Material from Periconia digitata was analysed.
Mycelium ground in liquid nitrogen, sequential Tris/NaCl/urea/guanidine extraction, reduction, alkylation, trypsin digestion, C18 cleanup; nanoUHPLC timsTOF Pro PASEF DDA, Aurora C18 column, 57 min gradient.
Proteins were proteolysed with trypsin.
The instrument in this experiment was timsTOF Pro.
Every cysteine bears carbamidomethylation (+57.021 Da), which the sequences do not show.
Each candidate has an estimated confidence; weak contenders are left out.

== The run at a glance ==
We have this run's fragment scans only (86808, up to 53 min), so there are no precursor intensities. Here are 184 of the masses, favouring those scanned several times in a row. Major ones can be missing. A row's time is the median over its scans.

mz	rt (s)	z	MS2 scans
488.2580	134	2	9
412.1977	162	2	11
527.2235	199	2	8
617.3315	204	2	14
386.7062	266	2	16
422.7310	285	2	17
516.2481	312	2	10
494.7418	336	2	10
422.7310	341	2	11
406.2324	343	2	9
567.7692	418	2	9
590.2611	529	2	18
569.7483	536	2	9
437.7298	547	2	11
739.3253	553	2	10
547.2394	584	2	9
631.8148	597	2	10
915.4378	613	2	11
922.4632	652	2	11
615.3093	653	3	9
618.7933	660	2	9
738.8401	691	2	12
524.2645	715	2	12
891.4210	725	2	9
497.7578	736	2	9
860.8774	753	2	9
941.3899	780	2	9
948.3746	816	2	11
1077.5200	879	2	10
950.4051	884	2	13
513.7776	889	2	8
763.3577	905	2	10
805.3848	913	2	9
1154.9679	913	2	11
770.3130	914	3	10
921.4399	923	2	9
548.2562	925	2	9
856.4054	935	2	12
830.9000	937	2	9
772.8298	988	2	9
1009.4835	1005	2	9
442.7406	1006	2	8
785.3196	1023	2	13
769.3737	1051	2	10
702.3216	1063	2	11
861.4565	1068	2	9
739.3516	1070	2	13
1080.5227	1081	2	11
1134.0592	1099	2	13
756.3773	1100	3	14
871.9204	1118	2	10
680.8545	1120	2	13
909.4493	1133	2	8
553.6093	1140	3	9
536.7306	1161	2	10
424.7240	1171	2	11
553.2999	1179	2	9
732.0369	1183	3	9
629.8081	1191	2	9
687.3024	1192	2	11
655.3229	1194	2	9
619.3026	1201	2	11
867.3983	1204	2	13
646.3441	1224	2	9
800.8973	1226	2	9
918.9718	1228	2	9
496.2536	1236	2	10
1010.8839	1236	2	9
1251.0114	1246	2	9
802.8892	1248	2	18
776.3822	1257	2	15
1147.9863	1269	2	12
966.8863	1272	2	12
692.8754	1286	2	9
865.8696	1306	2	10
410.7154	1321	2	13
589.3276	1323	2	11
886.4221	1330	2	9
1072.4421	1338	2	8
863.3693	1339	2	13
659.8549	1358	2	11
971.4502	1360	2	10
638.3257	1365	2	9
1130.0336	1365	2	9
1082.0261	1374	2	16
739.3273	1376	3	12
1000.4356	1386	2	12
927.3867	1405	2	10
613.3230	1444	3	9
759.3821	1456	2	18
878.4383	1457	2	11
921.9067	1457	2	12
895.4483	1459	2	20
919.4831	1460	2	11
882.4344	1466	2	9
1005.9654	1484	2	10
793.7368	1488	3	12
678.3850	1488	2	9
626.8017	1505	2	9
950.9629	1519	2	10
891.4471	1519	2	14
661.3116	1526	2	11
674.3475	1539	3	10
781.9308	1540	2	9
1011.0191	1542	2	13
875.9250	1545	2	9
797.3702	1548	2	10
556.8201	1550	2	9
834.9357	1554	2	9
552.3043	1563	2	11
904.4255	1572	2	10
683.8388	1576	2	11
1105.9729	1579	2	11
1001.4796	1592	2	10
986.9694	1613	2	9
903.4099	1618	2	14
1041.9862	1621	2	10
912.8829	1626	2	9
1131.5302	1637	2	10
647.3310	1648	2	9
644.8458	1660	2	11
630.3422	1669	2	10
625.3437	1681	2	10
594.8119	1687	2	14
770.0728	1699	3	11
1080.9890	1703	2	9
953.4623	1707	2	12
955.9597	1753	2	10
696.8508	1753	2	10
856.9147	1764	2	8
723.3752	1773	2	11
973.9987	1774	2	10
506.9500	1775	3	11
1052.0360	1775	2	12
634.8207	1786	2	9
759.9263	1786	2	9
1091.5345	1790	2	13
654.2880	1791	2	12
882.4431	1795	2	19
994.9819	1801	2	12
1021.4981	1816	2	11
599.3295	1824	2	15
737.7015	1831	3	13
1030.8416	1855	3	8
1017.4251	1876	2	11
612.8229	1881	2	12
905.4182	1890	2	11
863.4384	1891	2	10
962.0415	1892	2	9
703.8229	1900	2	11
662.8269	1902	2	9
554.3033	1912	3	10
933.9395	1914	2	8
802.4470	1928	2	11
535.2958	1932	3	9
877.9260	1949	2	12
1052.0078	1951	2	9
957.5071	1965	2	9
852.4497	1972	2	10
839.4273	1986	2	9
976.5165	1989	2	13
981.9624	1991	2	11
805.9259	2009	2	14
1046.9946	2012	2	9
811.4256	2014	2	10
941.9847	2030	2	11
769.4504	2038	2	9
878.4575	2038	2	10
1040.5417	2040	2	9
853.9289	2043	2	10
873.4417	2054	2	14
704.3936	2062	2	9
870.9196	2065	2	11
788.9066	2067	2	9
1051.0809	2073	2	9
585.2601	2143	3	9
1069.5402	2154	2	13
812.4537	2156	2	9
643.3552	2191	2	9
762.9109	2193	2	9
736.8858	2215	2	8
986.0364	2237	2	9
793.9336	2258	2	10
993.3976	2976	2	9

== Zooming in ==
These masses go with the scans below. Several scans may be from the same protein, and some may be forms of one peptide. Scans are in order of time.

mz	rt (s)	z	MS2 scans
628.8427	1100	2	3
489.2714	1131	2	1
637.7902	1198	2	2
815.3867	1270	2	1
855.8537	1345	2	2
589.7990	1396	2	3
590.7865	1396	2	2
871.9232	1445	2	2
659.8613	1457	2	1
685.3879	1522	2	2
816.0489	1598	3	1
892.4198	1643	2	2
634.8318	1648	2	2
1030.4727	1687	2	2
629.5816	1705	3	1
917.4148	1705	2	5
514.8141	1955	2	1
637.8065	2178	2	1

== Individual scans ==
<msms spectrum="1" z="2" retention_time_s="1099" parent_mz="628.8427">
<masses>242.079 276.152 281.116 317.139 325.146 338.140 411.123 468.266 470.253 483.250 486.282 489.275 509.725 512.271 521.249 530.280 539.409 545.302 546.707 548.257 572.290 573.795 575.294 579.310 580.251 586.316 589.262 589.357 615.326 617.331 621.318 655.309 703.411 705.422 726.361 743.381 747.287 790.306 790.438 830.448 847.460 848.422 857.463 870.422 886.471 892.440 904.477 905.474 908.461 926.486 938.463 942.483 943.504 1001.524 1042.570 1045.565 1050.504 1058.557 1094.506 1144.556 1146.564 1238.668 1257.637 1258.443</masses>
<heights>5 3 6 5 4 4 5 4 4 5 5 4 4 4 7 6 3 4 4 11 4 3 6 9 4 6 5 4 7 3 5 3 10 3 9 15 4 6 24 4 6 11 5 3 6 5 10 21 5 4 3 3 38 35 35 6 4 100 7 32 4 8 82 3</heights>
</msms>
Suggested sequence: VVGPGGSTINSIR (confident, 99%)
From: K Homology domain-containing protein (PDIGIT_LOCUS5230, A0A9W4XKT4)
Fragment assignments:
489.275	y4
579.310	y12(2+)
703.411	y6
790.438	y7
830.448	y8-NH3
847.460	y8
886.471	y9-H2O
904.477	y9
1001.524	y10
1058.557	y11

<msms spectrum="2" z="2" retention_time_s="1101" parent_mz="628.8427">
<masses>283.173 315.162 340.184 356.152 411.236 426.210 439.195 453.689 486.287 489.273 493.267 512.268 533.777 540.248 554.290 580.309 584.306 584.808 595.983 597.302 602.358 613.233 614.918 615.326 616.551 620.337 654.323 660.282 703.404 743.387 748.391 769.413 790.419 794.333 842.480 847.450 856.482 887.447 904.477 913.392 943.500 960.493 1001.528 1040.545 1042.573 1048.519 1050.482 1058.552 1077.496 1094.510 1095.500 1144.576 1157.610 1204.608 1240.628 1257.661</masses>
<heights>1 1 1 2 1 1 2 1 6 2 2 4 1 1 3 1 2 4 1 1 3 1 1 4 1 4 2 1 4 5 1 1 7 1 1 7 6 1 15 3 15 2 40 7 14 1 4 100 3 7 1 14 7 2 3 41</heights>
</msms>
Same precursor as scan 1 and at about the same time. Recurring here: that scan's y4, y6, y8, y9, y10 and y11.
Suggested sequence: VVGPGGSTINSIR (confident, 99%)
From: K Homology domain-containing protein (PDIGIT_LOCUS5230, A0A9W4XKT4)
Fragment assignments:
315.162	internal INS
489.273	y4
554.290	b7
602.358	y5
620.337	parent-NH3(2+)
703.404	y6
847.450	y8
887.447	y9-NH3
904.477	y9
1001.528	y10
1040.545	y11-H2O
1058.552	y11
1157.610	y12

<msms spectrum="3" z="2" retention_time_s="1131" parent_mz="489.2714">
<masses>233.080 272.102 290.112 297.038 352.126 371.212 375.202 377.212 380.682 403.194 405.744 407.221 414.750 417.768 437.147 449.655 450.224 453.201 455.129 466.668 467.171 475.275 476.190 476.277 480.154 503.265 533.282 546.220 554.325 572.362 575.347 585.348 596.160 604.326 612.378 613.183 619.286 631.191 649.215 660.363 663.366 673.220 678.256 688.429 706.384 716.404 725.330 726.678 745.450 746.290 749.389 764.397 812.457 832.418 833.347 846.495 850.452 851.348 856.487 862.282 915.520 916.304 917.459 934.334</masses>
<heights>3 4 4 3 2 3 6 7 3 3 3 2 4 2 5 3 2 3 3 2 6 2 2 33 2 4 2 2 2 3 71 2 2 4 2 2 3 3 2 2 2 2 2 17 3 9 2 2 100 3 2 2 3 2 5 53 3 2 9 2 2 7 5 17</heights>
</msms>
Suggested sequence: MTGLVVTTR (confident, 99%)
From: Alkaline phosphatase (PDIGIT_LOCUS8056, A0A9W4UF01)
Fragment assignments:
272.102	b3-H2O
290.112	b3
375.202	a4
377.212	y3
403.194	b4
414.750	y8-H2O(2+)
476.277	y4
575.347	y5
688.429	y6
745.450	y7
846.495	y8

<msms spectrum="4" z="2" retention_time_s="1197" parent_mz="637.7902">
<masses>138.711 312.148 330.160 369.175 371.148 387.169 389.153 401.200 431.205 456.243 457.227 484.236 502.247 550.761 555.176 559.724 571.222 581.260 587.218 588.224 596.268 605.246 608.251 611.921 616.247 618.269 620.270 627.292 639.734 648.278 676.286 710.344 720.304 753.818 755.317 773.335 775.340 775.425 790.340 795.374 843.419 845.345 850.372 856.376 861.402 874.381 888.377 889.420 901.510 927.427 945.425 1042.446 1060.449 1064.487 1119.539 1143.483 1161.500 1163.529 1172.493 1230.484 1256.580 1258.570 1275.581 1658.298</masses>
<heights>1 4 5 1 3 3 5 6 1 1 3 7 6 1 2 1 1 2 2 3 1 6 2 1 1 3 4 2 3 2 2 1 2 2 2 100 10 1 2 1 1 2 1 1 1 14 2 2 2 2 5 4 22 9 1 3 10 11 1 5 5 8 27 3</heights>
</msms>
Suggested sequence: ITDATPACFAAH (confident, 99%)
From: Alkaline phosphatase (PDIGIT_LOCUS8056, A0A9W4UF01)
Fragment assignments:
312.148	b3-H2O
330.160	b3
387.169	y7(2+)
401.200	b4
484.236	b5-H2O
502.247	b5
581.260	y11(2+)
605.246	y5
618.269	internal PACFAA
676.286	y6
773.335	y7
856.376	y8-H2O
874.381	y8
927.427	y9-H2O
945.425	y9
1042.446	y10-H2O
1060.449	y10
1143.483	y11-H2O
1161.500	y11

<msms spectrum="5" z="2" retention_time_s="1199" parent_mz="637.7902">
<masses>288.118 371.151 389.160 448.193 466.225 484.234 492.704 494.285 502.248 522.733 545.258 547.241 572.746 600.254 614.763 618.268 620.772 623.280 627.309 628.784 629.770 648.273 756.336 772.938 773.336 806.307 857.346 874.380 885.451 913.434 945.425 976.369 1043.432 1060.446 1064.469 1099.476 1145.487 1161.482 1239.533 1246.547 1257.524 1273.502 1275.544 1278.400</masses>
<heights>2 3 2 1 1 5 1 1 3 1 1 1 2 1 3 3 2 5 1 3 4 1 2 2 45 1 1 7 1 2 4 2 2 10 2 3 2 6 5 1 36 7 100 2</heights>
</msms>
The same precursor as scan 4 and at about the same time. Shared peaks include scan 4's b5, y7, y8, y9, y10 and y11.
Suggested sequence: ITDATPACFAAH (probable, 90%)
From: Alkaline phosphatase (PDIGIT_LOCUS8056, A0A9W4UF01)
Fragment assignments:
288.118	internal TDA
484.234	b5-H2O
502.248	b5
618.268	internal PACFAA
628.784	parent-H2O(2+)
773.336	y7
874.380	y8
945.425	y9
1060.446	y10
1161.482	y11

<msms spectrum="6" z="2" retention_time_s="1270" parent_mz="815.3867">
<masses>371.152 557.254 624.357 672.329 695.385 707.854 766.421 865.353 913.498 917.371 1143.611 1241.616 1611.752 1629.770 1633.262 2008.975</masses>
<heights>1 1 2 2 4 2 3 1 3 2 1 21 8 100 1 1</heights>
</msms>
Suggested sequence: TDATPACFAAHVNVR (probable, 90%)
From: Alkaline phosphatase (PDIGIT_LOCUS8056, A0A9W4UF01)
Fragment assignments:
371.152	b4-H2O
557.254	b6
624.357	y5
695.385	y6
766.421	y7
913.498	y8
917.371	b9-H2O
1241.616	y11
1629.770	parent

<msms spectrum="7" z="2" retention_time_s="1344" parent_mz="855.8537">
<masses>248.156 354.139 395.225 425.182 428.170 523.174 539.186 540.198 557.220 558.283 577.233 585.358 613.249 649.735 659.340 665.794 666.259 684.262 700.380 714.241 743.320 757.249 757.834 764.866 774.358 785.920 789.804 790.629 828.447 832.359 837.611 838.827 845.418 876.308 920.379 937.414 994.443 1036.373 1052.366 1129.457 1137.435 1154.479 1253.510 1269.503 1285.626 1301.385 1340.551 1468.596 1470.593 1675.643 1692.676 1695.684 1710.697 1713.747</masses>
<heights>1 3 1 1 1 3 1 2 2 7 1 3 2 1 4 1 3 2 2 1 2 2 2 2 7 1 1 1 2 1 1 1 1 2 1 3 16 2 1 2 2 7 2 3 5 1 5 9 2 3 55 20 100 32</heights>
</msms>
Suggested sequence: QNQADCGYDTYFTK (confident, 99%)
From: Carboxypeptidase (PDIGIT_LOCUS14250, A0A9W4XZ16)
Fragment assignments:
248.156	y2
354.139	b3-NH3
395.225	y3
425.182	b4-NH3
540.198	b5-NH3
557.220	b5
558.283	y4
659.340	y5
757.249	b7-NH3
774.358	y6
920.379	y7-NH3
937.414	y7
994.443	y8
1052.366	b9
1137.435	y9-NH3
1154.479	y9
1269.503	y10
1340.551	y11
1468.596	y12
1710.697	parent

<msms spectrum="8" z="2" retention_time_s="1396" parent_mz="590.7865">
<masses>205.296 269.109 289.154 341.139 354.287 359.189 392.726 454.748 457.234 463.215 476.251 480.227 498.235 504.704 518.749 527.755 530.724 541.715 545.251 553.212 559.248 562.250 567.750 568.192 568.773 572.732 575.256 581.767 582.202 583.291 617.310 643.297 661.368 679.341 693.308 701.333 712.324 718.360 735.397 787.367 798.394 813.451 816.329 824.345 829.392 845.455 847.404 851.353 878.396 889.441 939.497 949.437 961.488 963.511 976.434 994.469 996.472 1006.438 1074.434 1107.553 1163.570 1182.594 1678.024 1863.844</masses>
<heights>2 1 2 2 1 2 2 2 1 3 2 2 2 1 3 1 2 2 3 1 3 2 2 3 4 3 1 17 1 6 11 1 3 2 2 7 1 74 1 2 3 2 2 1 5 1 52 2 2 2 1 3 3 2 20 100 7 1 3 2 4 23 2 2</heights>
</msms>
Suggested sequence: none found

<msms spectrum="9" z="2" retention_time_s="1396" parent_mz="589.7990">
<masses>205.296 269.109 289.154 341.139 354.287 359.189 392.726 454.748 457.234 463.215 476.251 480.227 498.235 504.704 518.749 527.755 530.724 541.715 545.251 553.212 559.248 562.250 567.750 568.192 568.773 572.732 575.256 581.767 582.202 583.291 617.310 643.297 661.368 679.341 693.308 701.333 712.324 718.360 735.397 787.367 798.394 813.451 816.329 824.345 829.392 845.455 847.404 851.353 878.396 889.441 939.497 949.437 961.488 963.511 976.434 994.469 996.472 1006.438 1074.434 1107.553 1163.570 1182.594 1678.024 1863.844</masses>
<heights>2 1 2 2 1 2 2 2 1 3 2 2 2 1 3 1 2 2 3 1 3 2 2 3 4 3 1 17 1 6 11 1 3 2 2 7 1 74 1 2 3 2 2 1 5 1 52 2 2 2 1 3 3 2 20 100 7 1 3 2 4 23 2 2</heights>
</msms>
Suggested sequence: unidentified

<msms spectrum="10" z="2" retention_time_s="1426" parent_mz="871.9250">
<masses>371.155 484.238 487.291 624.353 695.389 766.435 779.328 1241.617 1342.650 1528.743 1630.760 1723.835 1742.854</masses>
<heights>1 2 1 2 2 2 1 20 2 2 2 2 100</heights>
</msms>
Compared with scan 6, the neutral mass is about 113.08 Da heavier. Recurring here: that scan's y5, y6, y7 and y11.
Suggested sequence: ITDATPACFAAHVNVR (probable, 90%)
From: Alkaline phosphatase (PDIGIT_LOCUS8056, A0A9W4UF01)
Fragment assignments:
484.238	b5-H2O
487.291	y4
624.353	y5
695.389	y6
766.435	y7
1241.617	y11
1342.650	y12
1528.743	y14
1742.854	parent

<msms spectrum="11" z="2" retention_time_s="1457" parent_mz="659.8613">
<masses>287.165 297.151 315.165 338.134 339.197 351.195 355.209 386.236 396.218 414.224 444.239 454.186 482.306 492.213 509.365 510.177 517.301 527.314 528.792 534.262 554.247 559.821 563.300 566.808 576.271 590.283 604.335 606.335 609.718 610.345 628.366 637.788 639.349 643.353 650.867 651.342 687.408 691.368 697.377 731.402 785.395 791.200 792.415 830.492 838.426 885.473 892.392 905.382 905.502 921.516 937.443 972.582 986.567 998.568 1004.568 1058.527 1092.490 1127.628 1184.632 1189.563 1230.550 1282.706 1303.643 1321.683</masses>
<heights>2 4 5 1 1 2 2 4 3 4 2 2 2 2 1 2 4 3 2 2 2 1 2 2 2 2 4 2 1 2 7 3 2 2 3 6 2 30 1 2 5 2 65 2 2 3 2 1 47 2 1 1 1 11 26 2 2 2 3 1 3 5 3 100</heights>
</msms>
Suggested sequence: GGSIVLTSSTAGLR (probable, 90%)
From: NAD(P)-binding protein (PDIGIT_LOCUS15086, A0A9W4XX40)
Fragment assignments:
297.151	b4-H2O
315.165	b4
386.236	a5
396.218	b5-H2O
414.224	b5
444.239	y9-H2O(2+)
517.301	y5
527.314	b6
604.335	y6
610.345	b7-H2O
628.366	b7
650.867	parent-H2O(2+)
651.342	parent-NH3(2+)
691.368	y7
697.377	b8-H2O
792.415	y8
885.473	b10-H2O
905.502	y9
986.567	y10-H2O
1004.568	y10

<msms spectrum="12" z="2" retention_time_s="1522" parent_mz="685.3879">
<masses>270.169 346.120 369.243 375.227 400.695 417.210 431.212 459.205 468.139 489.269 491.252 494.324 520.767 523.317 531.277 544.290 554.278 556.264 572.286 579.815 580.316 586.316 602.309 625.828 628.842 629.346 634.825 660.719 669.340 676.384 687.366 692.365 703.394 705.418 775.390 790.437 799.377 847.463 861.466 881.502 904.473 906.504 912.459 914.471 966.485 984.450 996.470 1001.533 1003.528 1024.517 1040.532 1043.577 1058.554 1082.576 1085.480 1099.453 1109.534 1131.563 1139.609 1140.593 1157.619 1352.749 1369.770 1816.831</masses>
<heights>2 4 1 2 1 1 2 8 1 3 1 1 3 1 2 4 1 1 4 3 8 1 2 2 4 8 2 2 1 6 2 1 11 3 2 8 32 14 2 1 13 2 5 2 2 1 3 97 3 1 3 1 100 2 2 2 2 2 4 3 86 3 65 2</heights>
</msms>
Against scan 1, this peptide measures about 113.09 Da heavier. Shared peaks include scan 1's y4, y6, y7, y8, y9, y10 and y11.
Suggested sequence: LVVGPGGSTINSIR (confident, 99%)
From: K Homology domain-containing protein (PDIGIT_LOCUS5230, A0A9W4XKT4)
Fragment assignments:
369.243	b4
375.227	y3
489.269	y4
520.767	y11-H2O(2+)
523.317	b6
628.842	y13(2+)
676.384	parent-H2O(2+)
703.394	y6
790.437	y7
847.463	y8
881.502	b10
904.473	y9
1001.533	y10
1040.532	y11-H2O
1058.554	y11
1082.576	b12
1139.609	y12-H2O
1140.593	y12-NH3
1157.619	y12
1369.770	parent
Probably mixed in: TEDLLPPDDVEK (2+, m/z 685.83): b3 346.120, b4 459.205, b5 572.286, b6 669.340, y7 799.377, y8 912.459

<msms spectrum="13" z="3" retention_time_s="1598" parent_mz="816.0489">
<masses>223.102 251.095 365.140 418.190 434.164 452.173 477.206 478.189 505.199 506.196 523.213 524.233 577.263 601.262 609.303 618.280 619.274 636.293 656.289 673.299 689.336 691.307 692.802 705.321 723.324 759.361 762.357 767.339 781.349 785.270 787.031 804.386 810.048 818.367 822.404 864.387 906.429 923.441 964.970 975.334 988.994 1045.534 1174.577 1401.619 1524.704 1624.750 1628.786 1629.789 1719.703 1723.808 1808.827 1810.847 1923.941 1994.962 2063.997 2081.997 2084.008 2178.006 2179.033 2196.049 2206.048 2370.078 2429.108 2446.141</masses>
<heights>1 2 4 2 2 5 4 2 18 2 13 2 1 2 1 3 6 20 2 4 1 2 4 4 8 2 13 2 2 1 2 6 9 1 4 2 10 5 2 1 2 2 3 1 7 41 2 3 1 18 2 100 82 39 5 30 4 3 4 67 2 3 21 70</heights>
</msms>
Suggested sequence: SYNSAISVTPDHEPCGTVLEAAK (probable, 90%)
From: Alkaline phosphatase (PDIGIT_LOCUS8056, A0A9W4UF01)
Fragment assignments:
223.102	a2
365.140	b3
434.164	b4-H2O
452.173	b4
505.199	b5-H2O
523.213	b5
618.280	b6-H2O
619.274	b6-NH3
636.293	b6
692.802	b13-NH3(2+)
705.321	b7-H2O
723.324	b7
762.357	y14(2+)
804.386	b8-H2O
810.048	parent-H2O(3+)
822.404	b8
923.441	b9
988.994	y19-H2O(2+)
1045.534	y10
1174.577	y11
1401.619	b13
1624.750	y15
1723.808	y16
1810.847	y17
1923.941	y18
1994.962	y19
2063.997	y20-H2O
2081.997	y20
2178.006	y21-H2O
2179.033	y21-NH3
2196.049	y21
2446.141	parent

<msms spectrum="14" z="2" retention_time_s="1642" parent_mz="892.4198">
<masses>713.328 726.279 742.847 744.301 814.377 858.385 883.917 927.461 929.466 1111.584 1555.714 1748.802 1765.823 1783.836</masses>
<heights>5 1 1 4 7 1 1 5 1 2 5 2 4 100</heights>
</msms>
Suggested sequence: DLAEEDALLTGQHTDR (probable, 90%)
From: Alkaline phosphatase (PDIGIT_LOCUS8056, A0A9W4UF01)
Fragment assignments:
713.328	y6
742.847	y13(2+)
744.301	b7
814.377	y7
883.917	parent-NH3(2+)
927.461	y8
1111.584	y10
1555.714	y14
1783.836	parent

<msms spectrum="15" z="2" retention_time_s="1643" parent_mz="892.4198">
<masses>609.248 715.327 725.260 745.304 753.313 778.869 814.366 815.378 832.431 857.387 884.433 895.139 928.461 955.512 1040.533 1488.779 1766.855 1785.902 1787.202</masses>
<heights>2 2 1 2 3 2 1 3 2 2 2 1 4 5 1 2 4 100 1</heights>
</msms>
Suggested sequence: DLAEEDALLTGQHTDR (possible, 60%)
From: Alkaline phosphatase (PDIGIT_LOCUS8056, A0A9W4UF01), if the peptide is right
Fragment assignments:
814.366	y7
857.387	b8
1040.533	y9

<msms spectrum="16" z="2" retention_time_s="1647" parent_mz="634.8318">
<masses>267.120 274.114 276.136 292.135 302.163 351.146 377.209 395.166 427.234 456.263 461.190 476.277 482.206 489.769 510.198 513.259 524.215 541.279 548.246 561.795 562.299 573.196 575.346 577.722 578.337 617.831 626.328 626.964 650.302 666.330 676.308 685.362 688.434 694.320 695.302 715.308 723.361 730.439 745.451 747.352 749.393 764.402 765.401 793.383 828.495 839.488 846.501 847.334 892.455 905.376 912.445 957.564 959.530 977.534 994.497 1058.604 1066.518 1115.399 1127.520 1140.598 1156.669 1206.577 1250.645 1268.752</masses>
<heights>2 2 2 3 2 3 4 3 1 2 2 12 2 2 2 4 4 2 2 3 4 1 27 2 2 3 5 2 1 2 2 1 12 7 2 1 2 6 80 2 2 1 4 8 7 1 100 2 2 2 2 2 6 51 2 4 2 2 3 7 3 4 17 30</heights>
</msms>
Against scan 3, the neutral mass is about 291.12 Da heavier. Shared peaks include that scan's y3, y4, y5, y6, y7 and y8. Moved by the same mass: scan 3's b4 to 694.320 (b7 here).
Suggested sequence: AGYMTGLVVTTR (confident, 99%)
From: Alkaline phosphatase (PDIGIT_LOCUS8056, A0A9W4UF01)
Fragment assignments:
274.114	b3-H2O
377.209	y3
476.277	y4
524.215	b5
561.795	y10-H2O(2+)
562.299	y10-NH3(2+)
575.346	y5
626.328	parent-NH3(2+)
676.308	b7-H2O
688.434	y6
694.320	b7
745.451	y7
793.383	b8
828.495	y8-H2O
846.501	y8
892.455	b9
959.530	y9-H2O
977.534	y9
1140.598	y10

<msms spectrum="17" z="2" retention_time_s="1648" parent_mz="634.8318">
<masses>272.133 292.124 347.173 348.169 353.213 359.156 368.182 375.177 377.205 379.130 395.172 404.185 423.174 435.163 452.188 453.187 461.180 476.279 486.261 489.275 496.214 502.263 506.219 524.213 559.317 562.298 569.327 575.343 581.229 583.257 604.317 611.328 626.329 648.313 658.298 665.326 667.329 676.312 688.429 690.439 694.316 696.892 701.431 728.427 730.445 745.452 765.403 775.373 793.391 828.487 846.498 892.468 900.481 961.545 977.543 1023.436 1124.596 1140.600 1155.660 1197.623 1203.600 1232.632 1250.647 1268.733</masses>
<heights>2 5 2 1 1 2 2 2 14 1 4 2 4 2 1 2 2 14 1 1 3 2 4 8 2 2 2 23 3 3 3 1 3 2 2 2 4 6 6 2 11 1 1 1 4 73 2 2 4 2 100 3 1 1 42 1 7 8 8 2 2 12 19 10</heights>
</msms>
Same precursor as scan 16 and at about the same time. The peaks in common include that scan's y3, y4, y5, y6, y7, y8, y9 and y10.
Suggested sequence: AGYMTGLVVTTR (confident, 99%)
From: Alkaline phosphatase (PDIGIT_LOCUS8056, A0A9W4UF01)
Fragment assignments:
292.124	b3
377.205	y3
395.172	a4
423.174	b4
476.279	y4
489.275	y9(2+)
524.213	b5
562.298	y10-NH3(2+)
575.343	y5
581.229	b6
626.329	parent-NH3(2+)
676.312	b7-H2O
688.429	y6
694.316	b7
728.427	y7-NH3
745.452	y7
775.373	b8-H2O
793.391	b8
828.487	y8-H2O
846.498	y8
892.468	b9
977.543	y9
1140.600	y10
1197.623	y11

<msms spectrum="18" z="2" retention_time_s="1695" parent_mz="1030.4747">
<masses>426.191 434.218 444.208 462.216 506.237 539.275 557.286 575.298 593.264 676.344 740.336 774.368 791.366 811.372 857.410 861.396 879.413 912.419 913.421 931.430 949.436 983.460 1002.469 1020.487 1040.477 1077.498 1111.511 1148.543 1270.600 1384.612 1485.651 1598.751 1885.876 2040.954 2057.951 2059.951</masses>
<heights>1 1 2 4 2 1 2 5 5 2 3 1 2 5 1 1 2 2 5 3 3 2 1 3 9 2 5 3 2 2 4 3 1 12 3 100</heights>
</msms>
Suggested sequence: SSSSLITDSAAGATAFSCAQK (confident, 99%)
From: Alkaline phosphatase (PDIGIT_LOCUS8056, A0A9W4UF01)
Fragment assignments:
444.208	b5-H2O
462.216	b5
506.237	y4
557.286	b6-H2O
575.298	b6
593.264	y5
676.344	b7
740.336	y6
791.366	b8
811.372	y7
912.419	y8
931.430	b10-H2O
949.436	b10
983.460	y9
1002.469	b11-H2O
1020.487	b11
1040.477	y10
1077.498	b12
1111.511	y11
1148.543	b13
1384.612	y14
1485.651	y15
1598.751	y16
1885.876	y19
2059.951	parent

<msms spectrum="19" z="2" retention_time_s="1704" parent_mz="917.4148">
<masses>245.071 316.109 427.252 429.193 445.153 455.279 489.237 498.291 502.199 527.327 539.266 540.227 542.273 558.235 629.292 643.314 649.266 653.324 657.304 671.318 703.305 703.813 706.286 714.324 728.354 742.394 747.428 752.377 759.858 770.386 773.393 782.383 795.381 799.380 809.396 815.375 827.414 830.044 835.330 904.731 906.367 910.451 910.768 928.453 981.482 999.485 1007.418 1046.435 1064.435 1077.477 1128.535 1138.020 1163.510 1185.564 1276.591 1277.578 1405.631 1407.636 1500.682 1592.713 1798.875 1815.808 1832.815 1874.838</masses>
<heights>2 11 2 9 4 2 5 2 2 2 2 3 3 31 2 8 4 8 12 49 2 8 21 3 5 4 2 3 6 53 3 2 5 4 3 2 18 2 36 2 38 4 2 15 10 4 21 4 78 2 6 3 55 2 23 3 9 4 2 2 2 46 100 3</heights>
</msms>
Suggested sequence: DEAIEIVGTAEGCDQAR (confident, 99%)
From: K Homology domain-containing protein (PDIGIT_LOCUS5230, A0A9W4XKT4)
Fragment assignments:
245.071	b2
316.109	b3
427.252	internal AIEI
429.193	b4
489.237	y4
540.227	b5-H2O
558.235	b5
649.266	y5
671.318	b6
706.286	y6
742.394	a7
752.377	b7-H2O
759.858	y14(2+)
770.386	b7
795.381	y15(2+)
809.396	b8-H2O
827.414	b8
835.330	y7
906.367	y8
910.451	b9-H2O
928.453	b9
981.482	b10-H2O
999.485	b10
1007.418	y9
1046.435	y10-H2O
1064.435	y10
1128.535	b11
1163.510	y11
1185.564	b12
1276.591	y12
1405.631	y13
1500.682	y14-H2O

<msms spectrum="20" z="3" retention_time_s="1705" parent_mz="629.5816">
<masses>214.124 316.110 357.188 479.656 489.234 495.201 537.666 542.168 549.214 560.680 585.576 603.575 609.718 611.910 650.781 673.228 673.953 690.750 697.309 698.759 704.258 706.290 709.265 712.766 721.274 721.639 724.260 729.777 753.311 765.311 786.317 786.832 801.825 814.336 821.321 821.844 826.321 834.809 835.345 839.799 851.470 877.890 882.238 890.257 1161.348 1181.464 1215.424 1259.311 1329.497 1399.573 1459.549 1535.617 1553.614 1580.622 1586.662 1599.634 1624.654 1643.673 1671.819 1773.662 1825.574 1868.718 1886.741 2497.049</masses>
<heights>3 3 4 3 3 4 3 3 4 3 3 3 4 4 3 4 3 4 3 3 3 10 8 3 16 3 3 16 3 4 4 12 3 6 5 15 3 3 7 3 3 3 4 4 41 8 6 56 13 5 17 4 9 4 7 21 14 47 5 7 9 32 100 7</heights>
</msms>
Suggested sequence: unassigned

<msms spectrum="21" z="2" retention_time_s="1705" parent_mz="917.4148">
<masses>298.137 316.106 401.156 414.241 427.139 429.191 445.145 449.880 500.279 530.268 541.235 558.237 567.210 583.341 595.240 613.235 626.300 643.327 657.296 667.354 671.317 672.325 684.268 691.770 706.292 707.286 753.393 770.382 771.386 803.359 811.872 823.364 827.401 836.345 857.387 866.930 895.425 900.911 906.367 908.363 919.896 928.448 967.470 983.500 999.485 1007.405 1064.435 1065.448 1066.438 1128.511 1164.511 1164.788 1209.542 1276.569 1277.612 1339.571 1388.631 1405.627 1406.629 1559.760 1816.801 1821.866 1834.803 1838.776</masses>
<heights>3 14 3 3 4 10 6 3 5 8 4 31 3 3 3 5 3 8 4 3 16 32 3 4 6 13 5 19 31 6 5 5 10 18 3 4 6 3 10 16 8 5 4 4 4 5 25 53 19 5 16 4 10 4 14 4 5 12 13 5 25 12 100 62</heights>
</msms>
Same precursor as scan 19 and at about the same time. Recurring here: that scan's b10, b11, y6, y8, y9, y10, y12 and y13.
Suggested sequence: DEAIEIVGTAEGCDQAR (confident, 99%)
From: K Homology domain-containing protein (PDIGIT_LOCUS5230, A0A9W4XKT4)
Fragment assignments:
316.106	b3
429.191	b4
558.237	b5
671.317	b6
706.292	y6
770.382	b7
827.401	b8
906.367	y8
928.448	b9
999.485	b10
1007.405	y9
1064.435	y10
1128.511	b11
1276.569	y12
1405.627	y13
1406.629	y13 M+1

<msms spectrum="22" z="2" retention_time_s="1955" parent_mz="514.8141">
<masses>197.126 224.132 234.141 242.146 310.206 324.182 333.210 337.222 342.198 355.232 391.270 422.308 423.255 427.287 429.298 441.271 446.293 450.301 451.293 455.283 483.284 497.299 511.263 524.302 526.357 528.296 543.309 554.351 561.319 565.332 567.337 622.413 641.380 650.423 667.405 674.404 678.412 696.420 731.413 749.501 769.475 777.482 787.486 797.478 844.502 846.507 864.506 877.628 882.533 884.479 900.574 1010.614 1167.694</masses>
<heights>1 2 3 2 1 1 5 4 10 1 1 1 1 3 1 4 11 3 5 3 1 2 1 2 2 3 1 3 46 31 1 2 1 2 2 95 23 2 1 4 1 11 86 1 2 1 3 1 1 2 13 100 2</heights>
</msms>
Suggested sequence: QLILDIVSK (confident, 99%)
From: K Homology domain-containing protein (PDIGIT_LOCUS5230, A0A9W4XKT4)
Fragment assignments:
234.141	y2
242.146	b2
333.210	y3
337.222	b3-H2O
342.198	internal ILD
355.232	b3
446.293	y4
450.301	b4-H2O
451.293	b4-NH3
455.283	internal LILD
543.309	y5-H2O
561.319	y5
565.332	b5-H2O
674.404	y6
678.412	b6-H2O
696.420	b6
769.475	y7-H2O
777.482	b7-H2O
787.486	y7
864.506	b8-H2O
882.533	b8
900.574	y8

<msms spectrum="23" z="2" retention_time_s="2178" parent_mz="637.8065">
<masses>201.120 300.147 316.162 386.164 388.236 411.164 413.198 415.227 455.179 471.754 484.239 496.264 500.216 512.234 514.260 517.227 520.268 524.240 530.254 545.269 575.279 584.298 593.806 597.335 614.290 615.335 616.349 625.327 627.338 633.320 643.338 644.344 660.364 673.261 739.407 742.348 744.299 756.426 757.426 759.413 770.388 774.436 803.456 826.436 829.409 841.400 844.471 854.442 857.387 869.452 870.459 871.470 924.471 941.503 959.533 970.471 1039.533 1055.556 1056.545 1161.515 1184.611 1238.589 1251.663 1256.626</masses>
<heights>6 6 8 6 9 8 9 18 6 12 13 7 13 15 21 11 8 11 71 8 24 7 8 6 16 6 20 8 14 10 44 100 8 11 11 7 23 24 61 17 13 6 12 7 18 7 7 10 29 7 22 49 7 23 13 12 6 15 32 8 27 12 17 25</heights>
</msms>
Suggested sequence: DLAEEDALLTGQ (possible, 50%)
From: Alkaline phosphatase (PDIGIT_LOCUS8056, A0A9W4UF01), if the peptide is right
Fragment assignments:
201.120	a2
673.261	b6
744.299	b7
829.409	y8-NH3
857.387	b8
970.471	b9

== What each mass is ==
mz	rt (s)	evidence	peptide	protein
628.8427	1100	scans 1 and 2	VVGPGGSTINSIR	K Homology domain-containing protein (A0A9W4XKT4)
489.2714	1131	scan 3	MTGLVVTTR	Alkaline phosphatase (A0A9W4UF01)
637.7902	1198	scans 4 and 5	ITDATPACFAAH	Alkaline phosphatase (A0A9W4UF01)
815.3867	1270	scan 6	TDATPACFAAHVNVR	Alkaline phosphatase (A0A9W4UF01)
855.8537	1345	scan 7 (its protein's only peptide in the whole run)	QNQADCGYDTYFTK	Carboxypeptidase (A0A9W4XZ16) (rests on one peptide)
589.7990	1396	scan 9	not assigned	-
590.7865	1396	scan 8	not assigned	-
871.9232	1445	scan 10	ITDATPACFAAHVNVR	Alkaline phosphatase (A0A9W4UF01)
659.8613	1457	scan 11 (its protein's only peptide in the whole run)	GGSIVLTSSTAGLR	NAD(P)-binding protein (A0A9W4XX40) (rests on one peptide)
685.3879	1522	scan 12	LVVGPGGSTINSIR	K Homology domain-containing protein (A0A9W4XKT4)
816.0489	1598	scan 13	SYNSAISVTPDHEPCGTVLEAAK	Alkaline phosphatase (A0A9W4UF01)
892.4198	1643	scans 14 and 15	DLAEEDALLTGQHTDR	Alkaline phosphatase (A0A9W4UF01)
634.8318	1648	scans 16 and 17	AGYMTGLVVTTR	Alkaline phosphatase (A0A9W4UF01)
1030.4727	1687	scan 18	SSSSLITDSAAGATAFSCAQK	Alkaline phosphatase (A0A9W4UF01)
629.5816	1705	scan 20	not assigned	-
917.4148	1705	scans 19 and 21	DEAIEIVGTAEGCDQAR	K Homology domain-containing protein (A0A9W4XKT4)
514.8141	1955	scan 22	QLILDIVSK	K Homology domain-containing protein (A0A9W4XKT4)
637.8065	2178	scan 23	DLAEEDALLTGQ (uncertain)	Alkaline phosphatase (A0A9W4UF01), if the peptide is right

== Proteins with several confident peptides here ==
- Scans 1, 2, 12, 19, 21 and 22: 4 peptides of K Homology domain-containing protein (PDIGIT_LOCUS5230, A0A9W4XKT4). These scans cover residues 1257-1270 and 1286-1311 of its 1320 residues.
- Scans 3, 4, 5, 6, 10, 13, 14, 16, 17 and 18: 8 peptides of Alkaline phosphatase (PDIGIT_LOCUS8056, A0A9W4UF01). These scans cover residues 19-34, 133-176 and 178-205 of its 592 residues. Scans 15 and 23 may belong here too.